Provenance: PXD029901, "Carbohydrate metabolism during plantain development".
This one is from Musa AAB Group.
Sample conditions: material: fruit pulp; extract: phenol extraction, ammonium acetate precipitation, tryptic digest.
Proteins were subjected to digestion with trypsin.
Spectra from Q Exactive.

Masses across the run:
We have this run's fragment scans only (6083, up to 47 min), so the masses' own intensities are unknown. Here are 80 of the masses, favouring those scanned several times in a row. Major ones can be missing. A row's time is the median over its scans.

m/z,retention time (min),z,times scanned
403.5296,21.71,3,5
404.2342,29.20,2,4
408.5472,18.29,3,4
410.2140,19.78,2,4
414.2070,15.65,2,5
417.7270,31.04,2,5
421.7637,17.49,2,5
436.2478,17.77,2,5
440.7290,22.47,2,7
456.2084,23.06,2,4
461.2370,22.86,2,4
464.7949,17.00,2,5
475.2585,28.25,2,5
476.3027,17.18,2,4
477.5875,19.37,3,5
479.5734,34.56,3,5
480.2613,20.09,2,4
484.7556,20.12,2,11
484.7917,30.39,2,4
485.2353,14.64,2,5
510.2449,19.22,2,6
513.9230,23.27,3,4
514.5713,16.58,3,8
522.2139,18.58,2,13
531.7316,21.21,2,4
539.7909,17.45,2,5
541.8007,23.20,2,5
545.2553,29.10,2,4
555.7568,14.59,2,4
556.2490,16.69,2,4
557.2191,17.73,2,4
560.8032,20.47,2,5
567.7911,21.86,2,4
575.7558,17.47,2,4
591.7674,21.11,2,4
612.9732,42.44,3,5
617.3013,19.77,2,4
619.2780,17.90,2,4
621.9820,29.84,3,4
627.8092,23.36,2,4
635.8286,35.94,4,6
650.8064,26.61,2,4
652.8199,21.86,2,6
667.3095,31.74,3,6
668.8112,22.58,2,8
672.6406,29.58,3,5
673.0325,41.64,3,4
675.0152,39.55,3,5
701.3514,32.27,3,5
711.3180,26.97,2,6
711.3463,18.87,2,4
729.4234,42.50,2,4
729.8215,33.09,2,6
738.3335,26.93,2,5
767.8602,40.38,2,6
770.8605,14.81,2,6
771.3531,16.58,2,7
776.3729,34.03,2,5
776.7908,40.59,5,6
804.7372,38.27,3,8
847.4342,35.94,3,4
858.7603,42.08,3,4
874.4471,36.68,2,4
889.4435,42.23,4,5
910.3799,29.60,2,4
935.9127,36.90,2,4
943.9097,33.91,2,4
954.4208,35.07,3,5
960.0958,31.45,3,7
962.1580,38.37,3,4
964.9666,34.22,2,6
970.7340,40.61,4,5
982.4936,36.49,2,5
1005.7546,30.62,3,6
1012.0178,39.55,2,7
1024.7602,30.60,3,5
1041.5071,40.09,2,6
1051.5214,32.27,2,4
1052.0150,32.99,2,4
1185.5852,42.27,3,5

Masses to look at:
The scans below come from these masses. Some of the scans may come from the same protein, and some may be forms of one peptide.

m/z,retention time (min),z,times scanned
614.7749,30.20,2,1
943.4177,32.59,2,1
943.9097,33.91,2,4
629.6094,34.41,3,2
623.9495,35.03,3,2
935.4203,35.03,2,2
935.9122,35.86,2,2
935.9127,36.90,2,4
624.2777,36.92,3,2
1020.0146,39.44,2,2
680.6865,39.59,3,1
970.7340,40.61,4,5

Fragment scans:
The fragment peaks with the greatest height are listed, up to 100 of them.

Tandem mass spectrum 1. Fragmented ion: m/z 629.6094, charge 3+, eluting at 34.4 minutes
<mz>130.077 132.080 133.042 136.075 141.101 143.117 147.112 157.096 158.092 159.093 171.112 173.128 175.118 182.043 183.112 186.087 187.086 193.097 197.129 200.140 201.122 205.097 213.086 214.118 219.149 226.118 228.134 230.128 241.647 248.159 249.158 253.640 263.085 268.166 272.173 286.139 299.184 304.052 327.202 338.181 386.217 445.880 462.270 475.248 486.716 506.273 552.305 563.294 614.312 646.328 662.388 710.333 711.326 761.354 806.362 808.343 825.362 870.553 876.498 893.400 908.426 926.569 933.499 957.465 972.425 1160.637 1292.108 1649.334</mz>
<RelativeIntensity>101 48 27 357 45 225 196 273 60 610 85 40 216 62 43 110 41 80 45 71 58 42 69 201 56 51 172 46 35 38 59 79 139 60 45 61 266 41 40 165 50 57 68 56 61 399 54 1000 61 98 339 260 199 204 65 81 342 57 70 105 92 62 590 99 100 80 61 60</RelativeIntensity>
Best hit: VGAWGGN[+0.9840]GGSAFDM[+15.9949]GPAYR
Posterior probability: 0.90
Marked peaks:
175.12 → y1
338.18 → y2
506.27 → y4
253.64 → y4++
563.29 → y5
710.33 → y6
825.36 → y7
972.43 → y8
486.72 → y8++
157.10 → b2
228.13 → b3
158.09 → y1-NH3
646.33 → y6-CH4SO
761.35 → y7-CH4SO
908.43 → y8-CH4SO
200.14 → a3
226.12 → GPA internal
136.08 → imm Y
159.09 → imm W

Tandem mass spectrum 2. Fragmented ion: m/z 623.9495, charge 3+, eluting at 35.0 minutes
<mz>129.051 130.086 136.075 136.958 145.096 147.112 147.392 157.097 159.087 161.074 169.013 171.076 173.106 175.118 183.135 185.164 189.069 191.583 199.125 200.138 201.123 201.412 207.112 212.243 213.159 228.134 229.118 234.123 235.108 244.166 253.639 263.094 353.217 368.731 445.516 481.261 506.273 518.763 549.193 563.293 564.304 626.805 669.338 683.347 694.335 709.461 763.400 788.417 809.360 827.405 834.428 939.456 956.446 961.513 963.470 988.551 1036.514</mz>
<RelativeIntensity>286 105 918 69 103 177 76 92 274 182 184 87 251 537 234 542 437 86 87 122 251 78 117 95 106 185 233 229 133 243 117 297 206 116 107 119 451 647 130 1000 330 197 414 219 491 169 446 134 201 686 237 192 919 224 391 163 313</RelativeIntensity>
Compared with scan 1, this peptide measures about 16.98 Da lighter. The peaks in common include scan 1's b2, b3, y1, y4, y4++ and y5.
Best hit: VGAWGGNGGSAFDMGPAYR
Posterior probability: 0.90
Marked peaks:
175.12 → y1
506.27 → y4
253.64 → y4++
563.29 → y5
694.34 → y6
809.36 → y7
157.10 → b2
228.13 → b3
200.14 → a3
136.08 → imm Y

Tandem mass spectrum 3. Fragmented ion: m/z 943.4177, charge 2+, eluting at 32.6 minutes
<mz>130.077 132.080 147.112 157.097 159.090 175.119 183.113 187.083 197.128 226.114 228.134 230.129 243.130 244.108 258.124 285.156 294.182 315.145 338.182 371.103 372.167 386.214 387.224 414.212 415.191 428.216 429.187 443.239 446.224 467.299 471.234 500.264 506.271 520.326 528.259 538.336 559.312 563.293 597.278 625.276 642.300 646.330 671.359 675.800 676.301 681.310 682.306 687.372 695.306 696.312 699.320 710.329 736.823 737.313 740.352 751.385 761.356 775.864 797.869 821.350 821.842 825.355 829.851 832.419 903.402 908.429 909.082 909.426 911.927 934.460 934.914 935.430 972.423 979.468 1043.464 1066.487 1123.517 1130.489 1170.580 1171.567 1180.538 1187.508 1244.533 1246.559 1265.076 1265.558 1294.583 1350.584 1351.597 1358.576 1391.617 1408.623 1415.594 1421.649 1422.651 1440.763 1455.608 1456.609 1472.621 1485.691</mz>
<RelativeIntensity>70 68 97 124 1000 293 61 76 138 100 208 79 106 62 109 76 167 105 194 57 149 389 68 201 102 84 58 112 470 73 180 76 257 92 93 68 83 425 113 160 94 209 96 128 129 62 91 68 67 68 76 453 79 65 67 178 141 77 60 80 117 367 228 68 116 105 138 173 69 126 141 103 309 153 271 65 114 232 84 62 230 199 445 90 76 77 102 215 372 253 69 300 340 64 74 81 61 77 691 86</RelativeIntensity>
Compared with scan 1, the neutral mass is about 0.99 Da lighter. The peaks in common include scan 1's b3, y1, y2, y4, y5, y6, y7 and y8.
Best hit: VGAWGGNGGSAFDM[+15.9949]GPAYR
Posterior probability: 0.99
Marked peaks:
175.12 → y1
338.18 → y2
506.27 → y4
563.29 → y5
710.33 → y6
825.36 → y7
972.42 → y8
1043.46 → y9
1130.49 → y10
1187.51 → y11
1244.53 → y12
1358.58 → y13
1415.59 → y14
1472.62 → y15
829.85 → y16++
157.10 → b2
228.13 → b3
414.21 → b4
471.23 → b5
528.26 → b6
642.30 → b7
699.32 → b8
646.33 → y6-CH4SO
761.36 → y7-CH4SO
908.43 → y8-CH4SO
979.47 → y9-CH4SO
1066.49 → y10-CH4SO
1123.52 → y11-CH4SO
1180.54 → y12-CH4SO
1294.58 → y13-CH4SO
1351.60 → y14-CH4SO
1408.62 → y15-CH4SO
625.28 → b7-NH3
681.31 → b8-H2O
443.24 → a5
500.26 → a6
230.13 → AW-CO internal
244.11 → WG internal
258.12 → AW internal
315.15 → GAW internal
372.17 → GAWG internal
159.09 → imm W

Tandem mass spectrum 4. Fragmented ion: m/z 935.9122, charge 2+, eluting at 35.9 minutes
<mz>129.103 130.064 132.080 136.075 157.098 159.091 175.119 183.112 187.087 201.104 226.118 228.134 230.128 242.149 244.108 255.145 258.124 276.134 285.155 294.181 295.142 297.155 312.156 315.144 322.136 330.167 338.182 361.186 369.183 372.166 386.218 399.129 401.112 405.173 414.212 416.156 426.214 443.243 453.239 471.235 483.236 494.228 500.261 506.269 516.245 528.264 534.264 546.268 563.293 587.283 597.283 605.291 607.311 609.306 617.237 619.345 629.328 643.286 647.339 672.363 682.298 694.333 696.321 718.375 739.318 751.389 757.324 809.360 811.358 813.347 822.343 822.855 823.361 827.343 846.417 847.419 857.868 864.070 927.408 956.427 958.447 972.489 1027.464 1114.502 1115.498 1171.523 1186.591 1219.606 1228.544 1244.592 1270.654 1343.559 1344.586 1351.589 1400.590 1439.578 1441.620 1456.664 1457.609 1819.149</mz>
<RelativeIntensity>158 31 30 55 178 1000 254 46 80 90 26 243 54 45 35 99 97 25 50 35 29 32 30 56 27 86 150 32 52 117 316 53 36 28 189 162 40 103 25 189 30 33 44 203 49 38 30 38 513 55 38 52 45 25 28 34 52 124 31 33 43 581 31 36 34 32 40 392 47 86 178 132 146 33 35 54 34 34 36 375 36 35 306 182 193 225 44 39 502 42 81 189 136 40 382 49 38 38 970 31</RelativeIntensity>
Relative to scan 2, the neutral mass is about 0.98 Da heavier. The peaks in common include scan 2's b2, b3, y1, y4, y5, y6 and y7.
Best hit: VGAWGGN[+0.9840]GGSAFDMGPAYR
Posterior probability: 0.99
Marked peaks:
175.12 → y1
338.18 → y2
506.27 → y4
563.29 → y5
694.33 → y6
809.36 → y7
956.43 → y8
1027.46 → y9
1114.50 → y10
1171.52 → y11
1228.54 → y12
1343.56 → y13
1400.59 → y14
1457.61 → y15
822.34 → y16++
857.87 → y17++
157.10 → b2
228.13 → b3
414.21 → b4
471.24 → b5
528.26 → b6
643.29 → b7
757.32 → b9
546.27 → y5-NH3
813.35 → y16-H2O++
682.30 → b8-H2O
739.32 → b9-H2O
827.34 → b10-NH3
129.10 → a2
386.22 → a4
443.24 → a5
500.26 → a6
927.41 → precursor-NH3++
226.12 → GPA internal
230.13 → AW-CO internal
244.11 → WG internal
258.12 → AW internal
315.14 → GAW internal
372.17 → GAWG internal
416.16 → WGGN[+0.9840] internal
136.08 → imm Y
159.09 → imm W
1115.50 → y10 iso1

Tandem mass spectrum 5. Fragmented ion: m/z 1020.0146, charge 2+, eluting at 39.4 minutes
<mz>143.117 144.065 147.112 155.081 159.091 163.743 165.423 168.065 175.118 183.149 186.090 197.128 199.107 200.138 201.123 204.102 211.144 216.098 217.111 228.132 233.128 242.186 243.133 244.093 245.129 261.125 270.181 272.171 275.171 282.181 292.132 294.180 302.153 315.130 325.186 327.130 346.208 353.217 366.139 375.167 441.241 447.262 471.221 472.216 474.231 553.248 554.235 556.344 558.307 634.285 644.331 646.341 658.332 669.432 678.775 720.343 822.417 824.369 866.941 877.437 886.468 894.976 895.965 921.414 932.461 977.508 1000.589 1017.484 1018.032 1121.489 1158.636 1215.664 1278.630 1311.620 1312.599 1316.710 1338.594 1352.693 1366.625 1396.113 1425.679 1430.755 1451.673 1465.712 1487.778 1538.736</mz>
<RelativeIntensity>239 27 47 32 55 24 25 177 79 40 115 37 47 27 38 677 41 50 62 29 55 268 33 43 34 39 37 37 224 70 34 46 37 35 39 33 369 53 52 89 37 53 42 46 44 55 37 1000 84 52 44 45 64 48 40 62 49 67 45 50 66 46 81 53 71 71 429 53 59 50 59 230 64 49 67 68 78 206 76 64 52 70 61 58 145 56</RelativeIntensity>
Best hit: SYGPFGNTGGTPFSLPIAAGK
Posterior probability: 0.99
Marked peaks:
147.11 → y1
275.17 → y3
346.21 → y4
556.34 → y6
669.43 → y7
1000.59 → y10
1158.64 → y12
1215.66 → y13
1316.71 → y14
1430.76 → y15
1487.78 → y16
894.98 → y19++
824.37 → b8
886.47 → y19-NH3++
216.10 → TGG internal
282.18 → PIA internal
353.22 → PIAA internal

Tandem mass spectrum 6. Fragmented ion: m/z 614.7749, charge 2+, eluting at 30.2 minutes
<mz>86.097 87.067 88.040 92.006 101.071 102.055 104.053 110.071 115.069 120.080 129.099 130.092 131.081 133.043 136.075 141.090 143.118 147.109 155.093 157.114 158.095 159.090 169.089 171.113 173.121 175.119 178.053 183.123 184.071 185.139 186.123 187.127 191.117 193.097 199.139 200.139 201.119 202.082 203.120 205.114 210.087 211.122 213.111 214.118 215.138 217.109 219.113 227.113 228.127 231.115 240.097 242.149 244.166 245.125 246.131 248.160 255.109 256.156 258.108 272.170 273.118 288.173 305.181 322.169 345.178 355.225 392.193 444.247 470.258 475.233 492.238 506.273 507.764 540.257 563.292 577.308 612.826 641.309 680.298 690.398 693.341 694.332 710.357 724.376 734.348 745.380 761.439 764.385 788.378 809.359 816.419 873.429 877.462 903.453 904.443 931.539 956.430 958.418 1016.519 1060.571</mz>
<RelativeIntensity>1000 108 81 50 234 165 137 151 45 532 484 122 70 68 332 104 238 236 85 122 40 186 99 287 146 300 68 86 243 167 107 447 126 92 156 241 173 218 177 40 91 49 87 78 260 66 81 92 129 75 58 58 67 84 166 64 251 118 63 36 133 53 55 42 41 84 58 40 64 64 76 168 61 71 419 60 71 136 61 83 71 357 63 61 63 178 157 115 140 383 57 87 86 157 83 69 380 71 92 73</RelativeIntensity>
Relative to scan 2, this peptide measures about 641.29 Da lighter. Shared peaks include scan 2's y1, y4, y5, y6 and y7.
Best hit: GGSAFDMGPAYR
Posterior probability: 0.99
Marked peaks:
175.12 → y1
506.27 → y4
563.29 → y5
694.33 → y6
809.36 → y7
956.43 → y8
202.08 → b3
273.12 → b4
392.19 → y3-NH3
184.07 → b3-H2O
255.11 → b4-H2O
245.13 → a4
88.04 → imm D
104.05 → imm M
120.08 → imm F
136.08 → imm Y

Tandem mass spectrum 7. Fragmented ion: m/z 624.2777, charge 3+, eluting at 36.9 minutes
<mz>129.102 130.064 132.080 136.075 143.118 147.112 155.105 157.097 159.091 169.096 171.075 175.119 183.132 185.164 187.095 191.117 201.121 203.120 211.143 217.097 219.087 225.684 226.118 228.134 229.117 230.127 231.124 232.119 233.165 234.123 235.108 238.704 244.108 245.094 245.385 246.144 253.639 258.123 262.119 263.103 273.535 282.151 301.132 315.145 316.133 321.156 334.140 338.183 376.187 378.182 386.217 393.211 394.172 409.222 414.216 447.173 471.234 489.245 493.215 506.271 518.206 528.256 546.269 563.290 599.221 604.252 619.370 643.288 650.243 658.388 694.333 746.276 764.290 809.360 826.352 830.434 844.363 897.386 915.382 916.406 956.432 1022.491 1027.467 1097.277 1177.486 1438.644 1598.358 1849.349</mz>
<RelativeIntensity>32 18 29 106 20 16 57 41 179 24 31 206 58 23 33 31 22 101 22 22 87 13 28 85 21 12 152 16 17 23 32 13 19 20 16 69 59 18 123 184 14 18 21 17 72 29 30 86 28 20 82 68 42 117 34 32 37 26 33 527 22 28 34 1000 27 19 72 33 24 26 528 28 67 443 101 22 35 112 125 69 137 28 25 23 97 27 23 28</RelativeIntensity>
The same neutral mass as scan 4, in a different charge state. The peaks in common include that scan's y1, y2, y4, y5, y6, y7, y8 and y9.
Best hit: VGAWGGN[+0.9840]GGSAFDMGPAYR
Posterior probability: 0.98
Marked peaks:
175.12 → y1
338.18 → y2
409.22 → y3
506.27 → y4
253.64 → y4++
563.29 → y5
282.15 → y5++
694.33 → y6
809.36 → y7
956.43 → y8
1027.47 → y9
157.10 → b2
228.13 → b3
414.22 → b4
471.23 → b5
528.26 → b6
643.29 → b7
844.36 → b10
915.38 → b11
1177.49 → b13
321.16 → y2-NH3
489.25 → y4-NH3
546.27 → y5-NH3
826.35 → b10-H2O
897.39 → b11-H2O
129.10 → a2
386.22 → a4
169.10 → PA internal
226.12 → GPA internal
230.13 → AW-CO internal
235.11 → AY internal
244.11 → WG internal
258.12 → AW internal
263.10 → FD internal
315.15 → GAW internal
334.14 → AFD internal
136.08 → imm Y
159.09 → imm W

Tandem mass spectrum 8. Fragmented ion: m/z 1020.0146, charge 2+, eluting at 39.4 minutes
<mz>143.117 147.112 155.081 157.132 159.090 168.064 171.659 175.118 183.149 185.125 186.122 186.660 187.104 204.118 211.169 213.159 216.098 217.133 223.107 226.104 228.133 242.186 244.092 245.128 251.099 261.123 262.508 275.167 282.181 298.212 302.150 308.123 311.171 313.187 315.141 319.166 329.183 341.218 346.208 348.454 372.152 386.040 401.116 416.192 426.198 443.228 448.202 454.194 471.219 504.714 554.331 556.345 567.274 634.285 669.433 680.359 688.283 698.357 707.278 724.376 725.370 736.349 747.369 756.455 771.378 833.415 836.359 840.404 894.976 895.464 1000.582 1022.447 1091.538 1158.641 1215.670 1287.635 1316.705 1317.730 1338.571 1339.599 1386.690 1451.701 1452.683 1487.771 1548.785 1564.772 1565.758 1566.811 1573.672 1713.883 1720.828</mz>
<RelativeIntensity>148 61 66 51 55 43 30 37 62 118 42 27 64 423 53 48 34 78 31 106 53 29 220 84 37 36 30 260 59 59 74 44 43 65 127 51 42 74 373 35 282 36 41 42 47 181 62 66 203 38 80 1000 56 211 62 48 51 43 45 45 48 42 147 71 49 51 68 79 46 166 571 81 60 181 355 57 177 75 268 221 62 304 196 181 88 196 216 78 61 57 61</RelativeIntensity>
The same precursor as scan 5 and at about the same time. The peaks in common include that scan's y6, y7, y10, y12, y13, y14, y16 and y19++.
Best hit: SYGPFGNTGGTPFSLPIAAGK
Posterior probability: 0.99
Marked peaks:
147.11 → y1
275.17 → y3
346.21 → y4
556.35 → y6
669.43 → y7
756.46 → y8
1000.58 → y10
1158.64 → y12
1215.67 → y13
1316.71 → y14
1487.77 → y16
894.98 → y19++
251.10 → b2
308.12 → b3
186.12 → y2-H2O
187.10 → y2-NH3
329.18 → y4-NH3
1713.88 → y18-H2O
223.11 → a2
216.10 → TGG internal
282.18 → PIA internal
302.15 → GPF internal
313.19 → IAAG internal
416.19 → PFGN internal

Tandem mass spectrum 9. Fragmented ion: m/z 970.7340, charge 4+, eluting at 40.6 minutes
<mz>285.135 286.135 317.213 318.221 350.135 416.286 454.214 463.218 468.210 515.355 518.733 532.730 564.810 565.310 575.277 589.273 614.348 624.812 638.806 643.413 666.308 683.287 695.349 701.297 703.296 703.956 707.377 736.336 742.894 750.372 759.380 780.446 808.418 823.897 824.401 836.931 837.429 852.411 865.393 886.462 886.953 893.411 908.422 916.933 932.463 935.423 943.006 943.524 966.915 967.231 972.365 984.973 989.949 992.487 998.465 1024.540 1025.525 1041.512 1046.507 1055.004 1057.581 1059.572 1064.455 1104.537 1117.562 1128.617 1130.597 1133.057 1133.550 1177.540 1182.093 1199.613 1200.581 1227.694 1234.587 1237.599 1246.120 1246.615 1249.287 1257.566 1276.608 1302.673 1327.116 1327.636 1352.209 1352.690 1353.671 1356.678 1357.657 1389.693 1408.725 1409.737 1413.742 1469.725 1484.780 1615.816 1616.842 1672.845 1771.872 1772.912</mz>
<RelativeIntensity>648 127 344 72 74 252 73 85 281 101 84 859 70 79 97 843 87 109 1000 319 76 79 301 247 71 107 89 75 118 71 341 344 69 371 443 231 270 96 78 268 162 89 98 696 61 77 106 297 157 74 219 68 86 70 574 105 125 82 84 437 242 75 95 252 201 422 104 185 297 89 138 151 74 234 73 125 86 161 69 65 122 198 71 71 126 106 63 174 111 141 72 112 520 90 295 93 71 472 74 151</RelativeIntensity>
Best hit: HFGGSGGTPHEIVLQEGEYLVGMAGEVANYHGAVVLGK
Posterior probability: 0.99
Marked peaks:
416.29 → y4
515.36 → y5
643.41 → y7
943.52 → y9
1057.58 → y10
1128.62 → y11
564.81 → y11++
1227.69 → y12
614.35 → y12++
1413.74 → y14
707.38 → y14++
1484.78 → y15
742.89 → y15++
1615.82 → y16
808.42 → y16++
1672.85 → y17
836.93 → y17++
886.46 → y18++
943.01 → y19++
1024.54 → y20++
1117.56 → y22++
1182.09 → y23++
1246.12 → y24++
1302.67 → y25++
1352.21 → y26++
1408.73 → y27++
285.14 → b2
701.30 → b8
935.42 → b10
468.21 → b10++
1064.46 → b11
532.73 → b11++
1177.54 → b12
589.27 → b12++
1276.61 → b13
638.81 → b13++
1389.69 → b14
695.35 → b14++
759.38 → b15++
823.90 → b16++
852.41 → b17++
916.93 → b18++
998.47 → b19++
1055.00 → b20++
1104.54 → b21++
1133.06 → b22++
1327.12 → b26++
1237.60 → y24-NH3++
683.29 → b8-H2O
750.37 → b15-H2O++
908.42 → b18-NH3++
989.95 → b19-NH3++
350.14 → GEY internal
463.22 → GEYL internal
565.31 → y11++ iso1
824.40 → b16++ iso1
837.43 → y17++ iso1
1133.55 → b22++ iso1
1246.62 → y24++ iso1

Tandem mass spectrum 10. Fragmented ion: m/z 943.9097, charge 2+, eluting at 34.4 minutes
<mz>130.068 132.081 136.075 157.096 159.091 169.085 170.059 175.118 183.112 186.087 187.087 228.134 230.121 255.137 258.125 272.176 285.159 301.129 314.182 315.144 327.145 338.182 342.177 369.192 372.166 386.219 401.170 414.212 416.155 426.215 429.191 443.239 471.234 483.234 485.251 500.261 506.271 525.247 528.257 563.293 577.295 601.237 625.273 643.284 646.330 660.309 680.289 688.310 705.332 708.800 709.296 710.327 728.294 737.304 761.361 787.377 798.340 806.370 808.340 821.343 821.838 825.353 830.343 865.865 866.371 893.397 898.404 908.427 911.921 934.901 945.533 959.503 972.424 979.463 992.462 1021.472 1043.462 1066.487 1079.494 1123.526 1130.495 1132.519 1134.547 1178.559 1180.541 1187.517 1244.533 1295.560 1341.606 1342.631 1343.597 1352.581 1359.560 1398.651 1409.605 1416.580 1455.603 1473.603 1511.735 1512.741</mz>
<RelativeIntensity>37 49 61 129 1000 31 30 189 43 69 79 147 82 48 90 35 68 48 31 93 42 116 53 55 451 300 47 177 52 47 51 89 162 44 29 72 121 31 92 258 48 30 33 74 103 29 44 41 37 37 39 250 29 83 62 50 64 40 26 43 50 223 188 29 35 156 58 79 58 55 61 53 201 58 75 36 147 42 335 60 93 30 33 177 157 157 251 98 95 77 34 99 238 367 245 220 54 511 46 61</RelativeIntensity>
The same neutral mass as scan 1, at another charge and at about the same time. Recurring here: scan 1's b3, y1, y2, y4, y5, y6, y7 and y8.
Best hit: VGAWGGN[+0.9840]GGSAFDM[+15.9949]GPAYR
Posterior probability: 0.99
Marked peaks:
175.12 → y1
338.18 → y2
506.27 → y4
563.29 → y5
710.33 → y6
825.35 → y7
972.42 → y8
1043.46 → y9
1130.50 → y10
1187.52 → y11
1244.53 → y12
1359.56 → y13
680.29 → y13++
1416.58 → y14
708.80 → y14++
1473.60 → y15
737.30 → y15++
830.34 → y16++
865.87 → y17++
157.10 → b2
228.13 → b3
414.21 → b4
471.23 → b5
528.26 → b6
643.28 → b7
646.33 → y6-CH4SO
761.36 → y7-CH4SO
908.43 → y8-CH4SO
979.46 → y9-CH4SO
1066.49 → y10-CH4SO
1180.54 → y12-CH4SO
1295.56 → y13-CH4SO
1352.58 → y14-CH4SO
1409.61 → y15-CH4SO
1455.60 → y15-H2O
728.29 → y15-H2O++
821.34 → y16-H2O++
821.84 → y16-NH3++
625.27 → b7-H2O
386.22 → a4
443.24 → a5
500.26 → a6
934.90 → precursor-H2O++
258.13 → AW internal
301.13 → WGG internal
315.14 → GAW internal
372.17 → GAWG internal
416.16 → WGGN[+0.9840] internal
136.08 → imm Y
159.09 → imm W
709.30 → y14++ iso1
866.37 → y17++ iso1

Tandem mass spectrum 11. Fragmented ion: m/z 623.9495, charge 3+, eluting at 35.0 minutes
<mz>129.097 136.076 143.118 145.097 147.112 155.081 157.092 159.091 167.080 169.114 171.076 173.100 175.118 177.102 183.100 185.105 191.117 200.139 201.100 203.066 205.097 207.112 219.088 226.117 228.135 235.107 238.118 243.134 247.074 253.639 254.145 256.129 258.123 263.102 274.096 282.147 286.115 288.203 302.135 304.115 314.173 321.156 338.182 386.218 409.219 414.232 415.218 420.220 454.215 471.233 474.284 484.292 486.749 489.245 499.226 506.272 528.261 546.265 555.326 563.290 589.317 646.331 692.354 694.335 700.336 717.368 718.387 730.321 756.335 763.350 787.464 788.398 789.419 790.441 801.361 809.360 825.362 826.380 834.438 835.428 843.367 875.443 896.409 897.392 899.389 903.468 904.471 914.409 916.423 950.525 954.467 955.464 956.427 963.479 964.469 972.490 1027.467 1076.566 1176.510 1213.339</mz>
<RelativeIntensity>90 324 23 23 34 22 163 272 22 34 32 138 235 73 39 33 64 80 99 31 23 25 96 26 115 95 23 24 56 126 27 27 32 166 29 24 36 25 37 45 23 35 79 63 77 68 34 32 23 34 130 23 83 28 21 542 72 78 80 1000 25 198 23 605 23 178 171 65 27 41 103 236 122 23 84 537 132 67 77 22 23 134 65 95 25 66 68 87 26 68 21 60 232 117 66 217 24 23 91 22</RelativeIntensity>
The same precursor as scan 2 and at about the same time. Shared peaks include scan 2's b3, y1, y4, y4++, y5, y6 and y7.
Best hit: VGAWGGNGGSAFDMGPAYR
Posterior probability: 0.99
Marked peaks:
175.12 → y1
338.18 → y2
409.22 → y3
506.27 → y4
253.64 → y4++
563.29 → y5
282.15 → y5++
694.34 → y6
809.36 → y7
956.43 → y8
1027.47 → y9
228.14 → b3
471.23 → b5
528.26 → b6
756.34 → b9
843.37 → b10
914.41 → b11
1176.51 → b13
321.16 → y2-NH3
489.25 → y4-NH3
546.27 → y5-NH3
825.36 → b10-H2O
896.41 → b11-H2O
897.39 → b11-NH3
200.14 → a3
155.08 → GP internal
207.11 → AY-CO internal
226.12 → GPA internal
235.11 → AY internal
247.07 → DM internal
258.12 → AW internal
263.10 → FD internal
286.12 → GGNG internal
136.08 → imm Y
159.09 → imm W

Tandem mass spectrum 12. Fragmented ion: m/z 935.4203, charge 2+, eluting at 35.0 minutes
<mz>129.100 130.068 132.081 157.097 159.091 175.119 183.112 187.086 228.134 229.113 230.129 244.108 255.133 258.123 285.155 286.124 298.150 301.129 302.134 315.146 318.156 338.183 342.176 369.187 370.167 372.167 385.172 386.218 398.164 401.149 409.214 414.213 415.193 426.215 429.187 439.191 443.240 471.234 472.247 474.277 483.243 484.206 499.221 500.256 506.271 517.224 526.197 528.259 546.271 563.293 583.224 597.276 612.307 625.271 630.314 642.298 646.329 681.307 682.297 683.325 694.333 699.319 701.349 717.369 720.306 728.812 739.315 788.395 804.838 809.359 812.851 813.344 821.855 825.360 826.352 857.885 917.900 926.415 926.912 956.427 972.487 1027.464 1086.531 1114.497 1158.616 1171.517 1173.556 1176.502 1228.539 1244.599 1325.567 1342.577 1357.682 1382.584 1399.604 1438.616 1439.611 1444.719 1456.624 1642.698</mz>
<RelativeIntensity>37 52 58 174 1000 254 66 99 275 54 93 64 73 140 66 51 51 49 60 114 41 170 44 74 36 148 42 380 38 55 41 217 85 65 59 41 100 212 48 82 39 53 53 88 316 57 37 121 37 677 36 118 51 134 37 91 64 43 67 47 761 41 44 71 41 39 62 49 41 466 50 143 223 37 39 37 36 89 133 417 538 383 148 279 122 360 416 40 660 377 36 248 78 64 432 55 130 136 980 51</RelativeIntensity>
The same neutral mass as scan 2, in a different charge state and at about the same time. The peaks in common include that scan's b2, b3, y1, y4, y5, y6 and y7.
Best hit: VGAWGGNGGSAFDMGPAYR
Posterior probability: 0.99
Marked peaks:
175.12 → y1
338.18 → y2
506.27 → y4
563.29 → y5
694.33 → y6
809.36 → y7
956.43 → y8
1027.46 → y9
1114.50 → y10
1171.52 → y11
1228.54 → y12
1342.58 → y13
1399.60 → y14
1456.62 → y15
728.81 → y15++
1642.70 → y16
821.86 → y16++
157.10 → b2
228.13 → b3
414.21 → b4
471.23 → b5
528.26 → b6
642.30 → b7
699.32 → b8
1176.50 → b13
546.27 → y5-NH3
1325.57 → y13-NH3
1382.58 → y14-NH3
1438.62 → y15-H2O
1439.61 → y15-NH3
720.31 → y15-NH3++
812.85 → y16-H2O++
813.34 → y16-NH3++
625.27 → b7-NH3
681.31 → b8-H2O
682.30 → b8-NH3
739.32 → b9-NH3
825.36 → b10-H2O
826.35 → b10-NH3
129.10 → a2
386.22 → a4
443.24 → a5
926.42 → precursor-H2O++
926.91 → precursor-NH3++
230.13 → AW-CO internal
244.11 → WG internal
258.12 → AW internal
286.12 → MGP internal
301.13 → WGG internal
315.15 → GAW internal
372.17 → GAWG internal
401.15 → DMGP internal
159.09 → imm W

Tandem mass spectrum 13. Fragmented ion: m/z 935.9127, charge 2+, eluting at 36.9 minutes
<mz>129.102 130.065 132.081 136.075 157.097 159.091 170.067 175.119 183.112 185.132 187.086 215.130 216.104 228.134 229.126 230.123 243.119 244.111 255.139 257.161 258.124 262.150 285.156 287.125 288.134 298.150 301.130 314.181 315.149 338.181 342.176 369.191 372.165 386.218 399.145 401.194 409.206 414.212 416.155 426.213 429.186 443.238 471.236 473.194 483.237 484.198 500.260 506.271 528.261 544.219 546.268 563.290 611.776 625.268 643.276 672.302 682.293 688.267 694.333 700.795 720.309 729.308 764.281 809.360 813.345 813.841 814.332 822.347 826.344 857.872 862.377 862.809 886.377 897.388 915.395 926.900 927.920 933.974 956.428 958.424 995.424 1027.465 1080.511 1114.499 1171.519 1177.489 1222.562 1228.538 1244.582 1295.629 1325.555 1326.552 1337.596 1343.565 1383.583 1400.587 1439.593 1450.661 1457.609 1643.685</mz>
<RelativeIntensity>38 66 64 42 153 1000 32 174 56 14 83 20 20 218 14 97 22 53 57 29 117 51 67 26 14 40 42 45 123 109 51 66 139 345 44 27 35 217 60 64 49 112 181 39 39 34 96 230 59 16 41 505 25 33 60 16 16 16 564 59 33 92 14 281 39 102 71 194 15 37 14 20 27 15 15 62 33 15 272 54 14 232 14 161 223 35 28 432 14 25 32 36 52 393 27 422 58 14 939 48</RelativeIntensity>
The same neutral mass as scan 7, in a different charge state and at about the same time. Recurring here: scan 7's y1, y2, y4, y5, y6, y7, y8 and y9.
Best hit: VGAWGGN[+0.9840]GGSAFDMGPAYR
Posterior probability: 0.99
Marked peaks:
175.12 → y1
338.18 → y2
506.27 → y4
563.29 → y5
694.33 → y6
809.36 → y7
956.43 → y8
1027.47 → y9
1114.50 → y10
1171.52 → y11
1228.54 → y12
1343.57 → y13
1400.59 → y14
700.80 → y14++
1457.61 → y15
729.31 → y15++
1643.69 → y16
822.35 → y16++
857.87 → y17++
886.38 → y18++
157.10 → b2
228.13 → b3
414.21 → b4
471.24 → b5
528.26 → b6
643.28 → b7
915.40 → b11
1177.49 → b13
546.27 → y5-NH3
1325.56 → y13-H2O
1439.59 → y15-H2O
720.31 → y15-H2O++
813.35 → y16-H2O++
813.84 → y16-NH3++
625.27 → b7-H2O
682.29 → b8-H2O
826.34 → b10-H2O
897.39 → b11-H2O
129.10 → a2
386.22 → a4
443.24 → a5
500.26 → a6
926.90 → precursor-H2O++
258.12 → AW internal
301.13 → WGG internal
372.17 → GAWG internal
416.16 → WGGN[+0.9840] internal
136.08 → imm Y
159.09 → imm W
1326.55 → y13-H2O iso1

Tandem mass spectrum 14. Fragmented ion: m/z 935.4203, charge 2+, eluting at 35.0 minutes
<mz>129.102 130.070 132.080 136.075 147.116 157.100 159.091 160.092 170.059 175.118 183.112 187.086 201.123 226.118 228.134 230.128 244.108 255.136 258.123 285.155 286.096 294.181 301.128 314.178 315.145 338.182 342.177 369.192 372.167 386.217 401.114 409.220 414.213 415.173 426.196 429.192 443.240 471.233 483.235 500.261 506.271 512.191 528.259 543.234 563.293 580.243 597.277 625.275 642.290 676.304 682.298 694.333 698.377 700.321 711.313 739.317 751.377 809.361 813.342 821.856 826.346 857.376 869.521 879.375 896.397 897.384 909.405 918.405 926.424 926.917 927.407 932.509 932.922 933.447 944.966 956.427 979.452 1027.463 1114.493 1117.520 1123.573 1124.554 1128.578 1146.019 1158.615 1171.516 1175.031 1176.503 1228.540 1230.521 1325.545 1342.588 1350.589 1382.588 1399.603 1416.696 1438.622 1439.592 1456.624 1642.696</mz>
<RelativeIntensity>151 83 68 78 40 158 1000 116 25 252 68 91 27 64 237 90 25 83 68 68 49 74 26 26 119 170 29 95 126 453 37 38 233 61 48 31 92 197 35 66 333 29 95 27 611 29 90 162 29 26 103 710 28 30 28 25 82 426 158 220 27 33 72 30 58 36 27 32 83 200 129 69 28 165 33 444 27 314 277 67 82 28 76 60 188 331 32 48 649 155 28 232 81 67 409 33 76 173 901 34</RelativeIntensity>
The same precursor as scan 12 and at about the same time. Shared peaks include scan 12's y10, y11, y12, y13, y14, y15, y16 and y16++.
Best hit: VGAWGGNGGSAFDMGPAYR
Posterior probability: 0.99
Marked peaks:
175.12 → y1
338.18 → y2
409.22 → y3
506.27 → y4
563.29 → y5
694.33 → y6
809.36 → y7
956.43 → y8
1027.46 → y9
1114.49 → y10
1171.52 → y11
1228.54 → y12
1342.59 → y13
1399.60 → y14
1456.62 → y15
1642.70 → y16
821.86 → y16++
857.38 → y17++
228.13 → b3
414.21 → b4
471.23 → b5
528.26 → b6
1176.50 → b13
1325.55 → y13-NH3
1382.59 → y14-NH3
1438.62 → y15-H2O
1439.59 → y15-NH3
813.34 → y16-NH3++
625.28 → b7-NH3
682.30 → b8-NH3
739.32 → b9-NH3
826.35 → b10-NH3
896.40 → b11-H2O
897.38 → b11-NH3
129.10 → a2
386.22 → a4
443.24 → a5
500.26 → a6
226.12 → GPA internal
230.13 → AW-CO internal
244.11 → WG internal
258.12 → AW internal
301.13 → WGG internal
315.15 → GAW internal
372.17 → GAWG internal
415.17 → WGGN internal
136.08 → imm Y
159.09 → imm W

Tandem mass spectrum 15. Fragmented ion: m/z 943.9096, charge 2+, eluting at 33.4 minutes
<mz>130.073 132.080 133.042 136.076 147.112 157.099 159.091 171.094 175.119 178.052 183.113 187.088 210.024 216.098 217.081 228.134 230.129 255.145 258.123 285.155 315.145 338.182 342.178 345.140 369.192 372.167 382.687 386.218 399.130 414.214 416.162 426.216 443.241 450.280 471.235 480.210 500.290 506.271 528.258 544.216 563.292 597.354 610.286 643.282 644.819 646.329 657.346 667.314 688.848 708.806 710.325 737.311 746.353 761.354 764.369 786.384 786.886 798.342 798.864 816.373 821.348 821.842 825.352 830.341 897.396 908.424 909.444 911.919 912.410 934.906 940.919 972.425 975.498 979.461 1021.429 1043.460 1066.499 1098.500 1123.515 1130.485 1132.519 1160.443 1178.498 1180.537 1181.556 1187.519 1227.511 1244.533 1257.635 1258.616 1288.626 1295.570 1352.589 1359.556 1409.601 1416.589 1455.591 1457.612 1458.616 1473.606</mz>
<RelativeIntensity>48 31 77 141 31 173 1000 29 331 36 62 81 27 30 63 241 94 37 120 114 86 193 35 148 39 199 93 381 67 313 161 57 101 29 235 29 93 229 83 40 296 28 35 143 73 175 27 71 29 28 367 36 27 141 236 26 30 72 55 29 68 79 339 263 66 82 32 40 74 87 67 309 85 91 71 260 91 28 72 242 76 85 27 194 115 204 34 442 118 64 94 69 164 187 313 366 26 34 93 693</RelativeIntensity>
Same precursor as scan 10. The peaks in common include that scan's y11, y12, y13, y14, y14++, y15, y15++ and y16++.
Best hit: VGAWGGN[+0.9840]GGSAFDM[+15.9949]GPAYR
Posterior probability: 0.99
Marked peaks:
175.12 → y1
338.18 → y2
506.27 → y4
563.29 → y5
710.33 → y6
825.35 → y7
972.43 → y8
1043.46 → y9
1130.49 → y10
1187.52 → y11
1244.53 → y12
1359.56 → y13
1416.59 → y14
708.81 → y14++
1473.61 → y15
737.31 → y15++
830.34 → y16++
157.10 → b2
228.13 → b3
414.21 → b4
471.24 → b5
528.26 → b6
643.28 → b7
646.33 → y6-CH4SO
761.35 → y7-CH4SO
908.42 → y8-CH4SO
979.46 → y9-CH4SO
1066.50 → y10-CH4SO
1123.52 → y11-CH4SO
1180.54 → y12-CH4SO
1227.51 → y12-NH3
1295.57 → y13-CH4SO
1352.59 → y14-CH4SO
1409.60 → y15-CH4SO
1455.59 → y15-H2O
798.34 → y16-CH4SO++
821.35 → y16-H2O++
821.84 → y16-NH3++
897.40 → b11-H2O
1160.44 → b13-NH3
386.22 → a4
443.24 → a5
934.91 → precursor-H2O++
216.10 → GSA internal
230.13 → AW-CO internal
258.12 → AW internal
315.15 → GAW internal
372.17 → GAWG internal
136.08 → imm Y
159.09 → imm W

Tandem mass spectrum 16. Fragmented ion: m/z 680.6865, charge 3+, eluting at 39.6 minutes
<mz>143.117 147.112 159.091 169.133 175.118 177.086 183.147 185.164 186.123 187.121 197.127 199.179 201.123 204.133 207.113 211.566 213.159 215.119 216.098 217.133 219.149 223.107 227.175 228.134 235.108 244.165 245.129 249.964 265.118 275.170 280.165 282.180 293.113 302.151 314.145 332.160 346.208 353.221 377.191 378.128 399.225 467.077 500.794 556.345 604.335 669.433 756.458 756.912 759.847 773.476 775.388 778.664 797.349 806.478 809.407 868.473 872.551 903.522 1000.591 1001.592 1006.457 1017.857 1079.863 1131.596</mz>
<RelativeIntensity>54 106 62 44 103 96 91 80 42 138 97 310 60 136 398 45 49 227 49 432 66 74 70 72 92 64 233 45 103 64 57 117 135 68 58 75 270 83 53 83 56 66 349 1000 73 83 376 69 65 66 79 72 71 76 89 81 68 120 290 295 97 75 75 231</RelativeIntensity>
Best hit: SYGPFGNTGGTPFSLPIAAGK as its M+1 isotope
Posterior probability: 0.85
Marked peaks:
147.11 → y1
204.13 → y2
275.17 → y3
346.21 → y4
556.35 → y6
669.43 → y7
756.46 → y8
903.52 → y9
500.79 → y10++
186.12 → y2-H2O
809.41 → y17-NH3++
223.11 → a2
216.10 → TGG internal
282.18 → PIA internal
302.15 → GPF internal
332.16 → PFS internal

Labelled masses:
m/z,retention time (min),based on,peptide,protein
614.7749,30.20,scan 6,GGSAFDMGPAYR,(wild Malaysian banana) hypothetical protein (A0A804KI35)
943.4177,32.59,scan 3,VGAWGGNGGSAFDM[+15.9949]GPAYR,a variant or close relative of (wild Malaysian banana) hypothetical protein (A0A804KI35)
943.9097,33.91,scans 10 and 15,VGAWGGN[+0.9840]GGSAFDM[+15.9949]GPAYR,a variant or close relative of (wild Malaysian banana) hypothetical protein (A0A804KI35)
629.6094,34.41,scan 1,VGAWGGN[+0.9840]GGSAFDM[+15.9949]GPAYR,a variant or close relative of (wild Malaysian banana) hypothetical protein (A0A804KI35)
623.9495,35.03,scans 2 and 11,VGAWGGNGGSAFDMGPAYR,a variant or close relative of (wild Malaysian banana) hypothetical protein (A0A804KI35)
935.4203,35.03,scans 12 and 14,VGAWGGNGGSAFDMGPAYR,a variant or close relative of (wild Malaysian banana) hypothetical protein (A0A804KI35)
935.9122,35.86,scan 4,VGAWGGN[+0.9840]GGSAFDMGPAYR,a variant or close relative of (wild Malaysian banana) hypothetical protein (A0A804KI35)
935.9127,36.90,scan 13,VGAWGGN[+0.9840]GGSAFDMGPAYR,a variant or close relative of (wild Malaysian banana) hypothetical protein (A0A804KI35)
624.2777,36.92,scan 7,VGAWGGN[+0.9840]GGSAFDMGPAYR,a variant or close relative of (wild Malaysian banana) hypothetical protein (A0A804KI35)
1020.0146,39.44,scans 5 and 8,SYGPFGNTGGTPFSLPIAAGK,a variant or close relative of (wild Malaysian banana) hypothetical protein (A0A804KI35)
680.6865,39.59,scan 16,SYGPFGNTGGTPFSLPIAAGK as its M+1 isotope,a variant or close relative of (wild Malaysian banana) hypothetical protein (A0A804KI35)
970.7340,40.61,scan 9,HFGGSGGTPHEIVLQEGEYLVGMAGEVANYHGAVVLGK,(wild Malaysian banana) hypothetical protein (A0A804KI35)

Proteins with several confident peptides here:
- Scans 1, 2, 3, 4, 5, 6, 7, 8, 9, 10, 11, 12, 13, 14, 15 and 16: 4 peptides of (wild Malaysian banana) hypothetical protein (GSMUA_228920.1, A0A804KI35, Musa acuminata) or of its close relatives.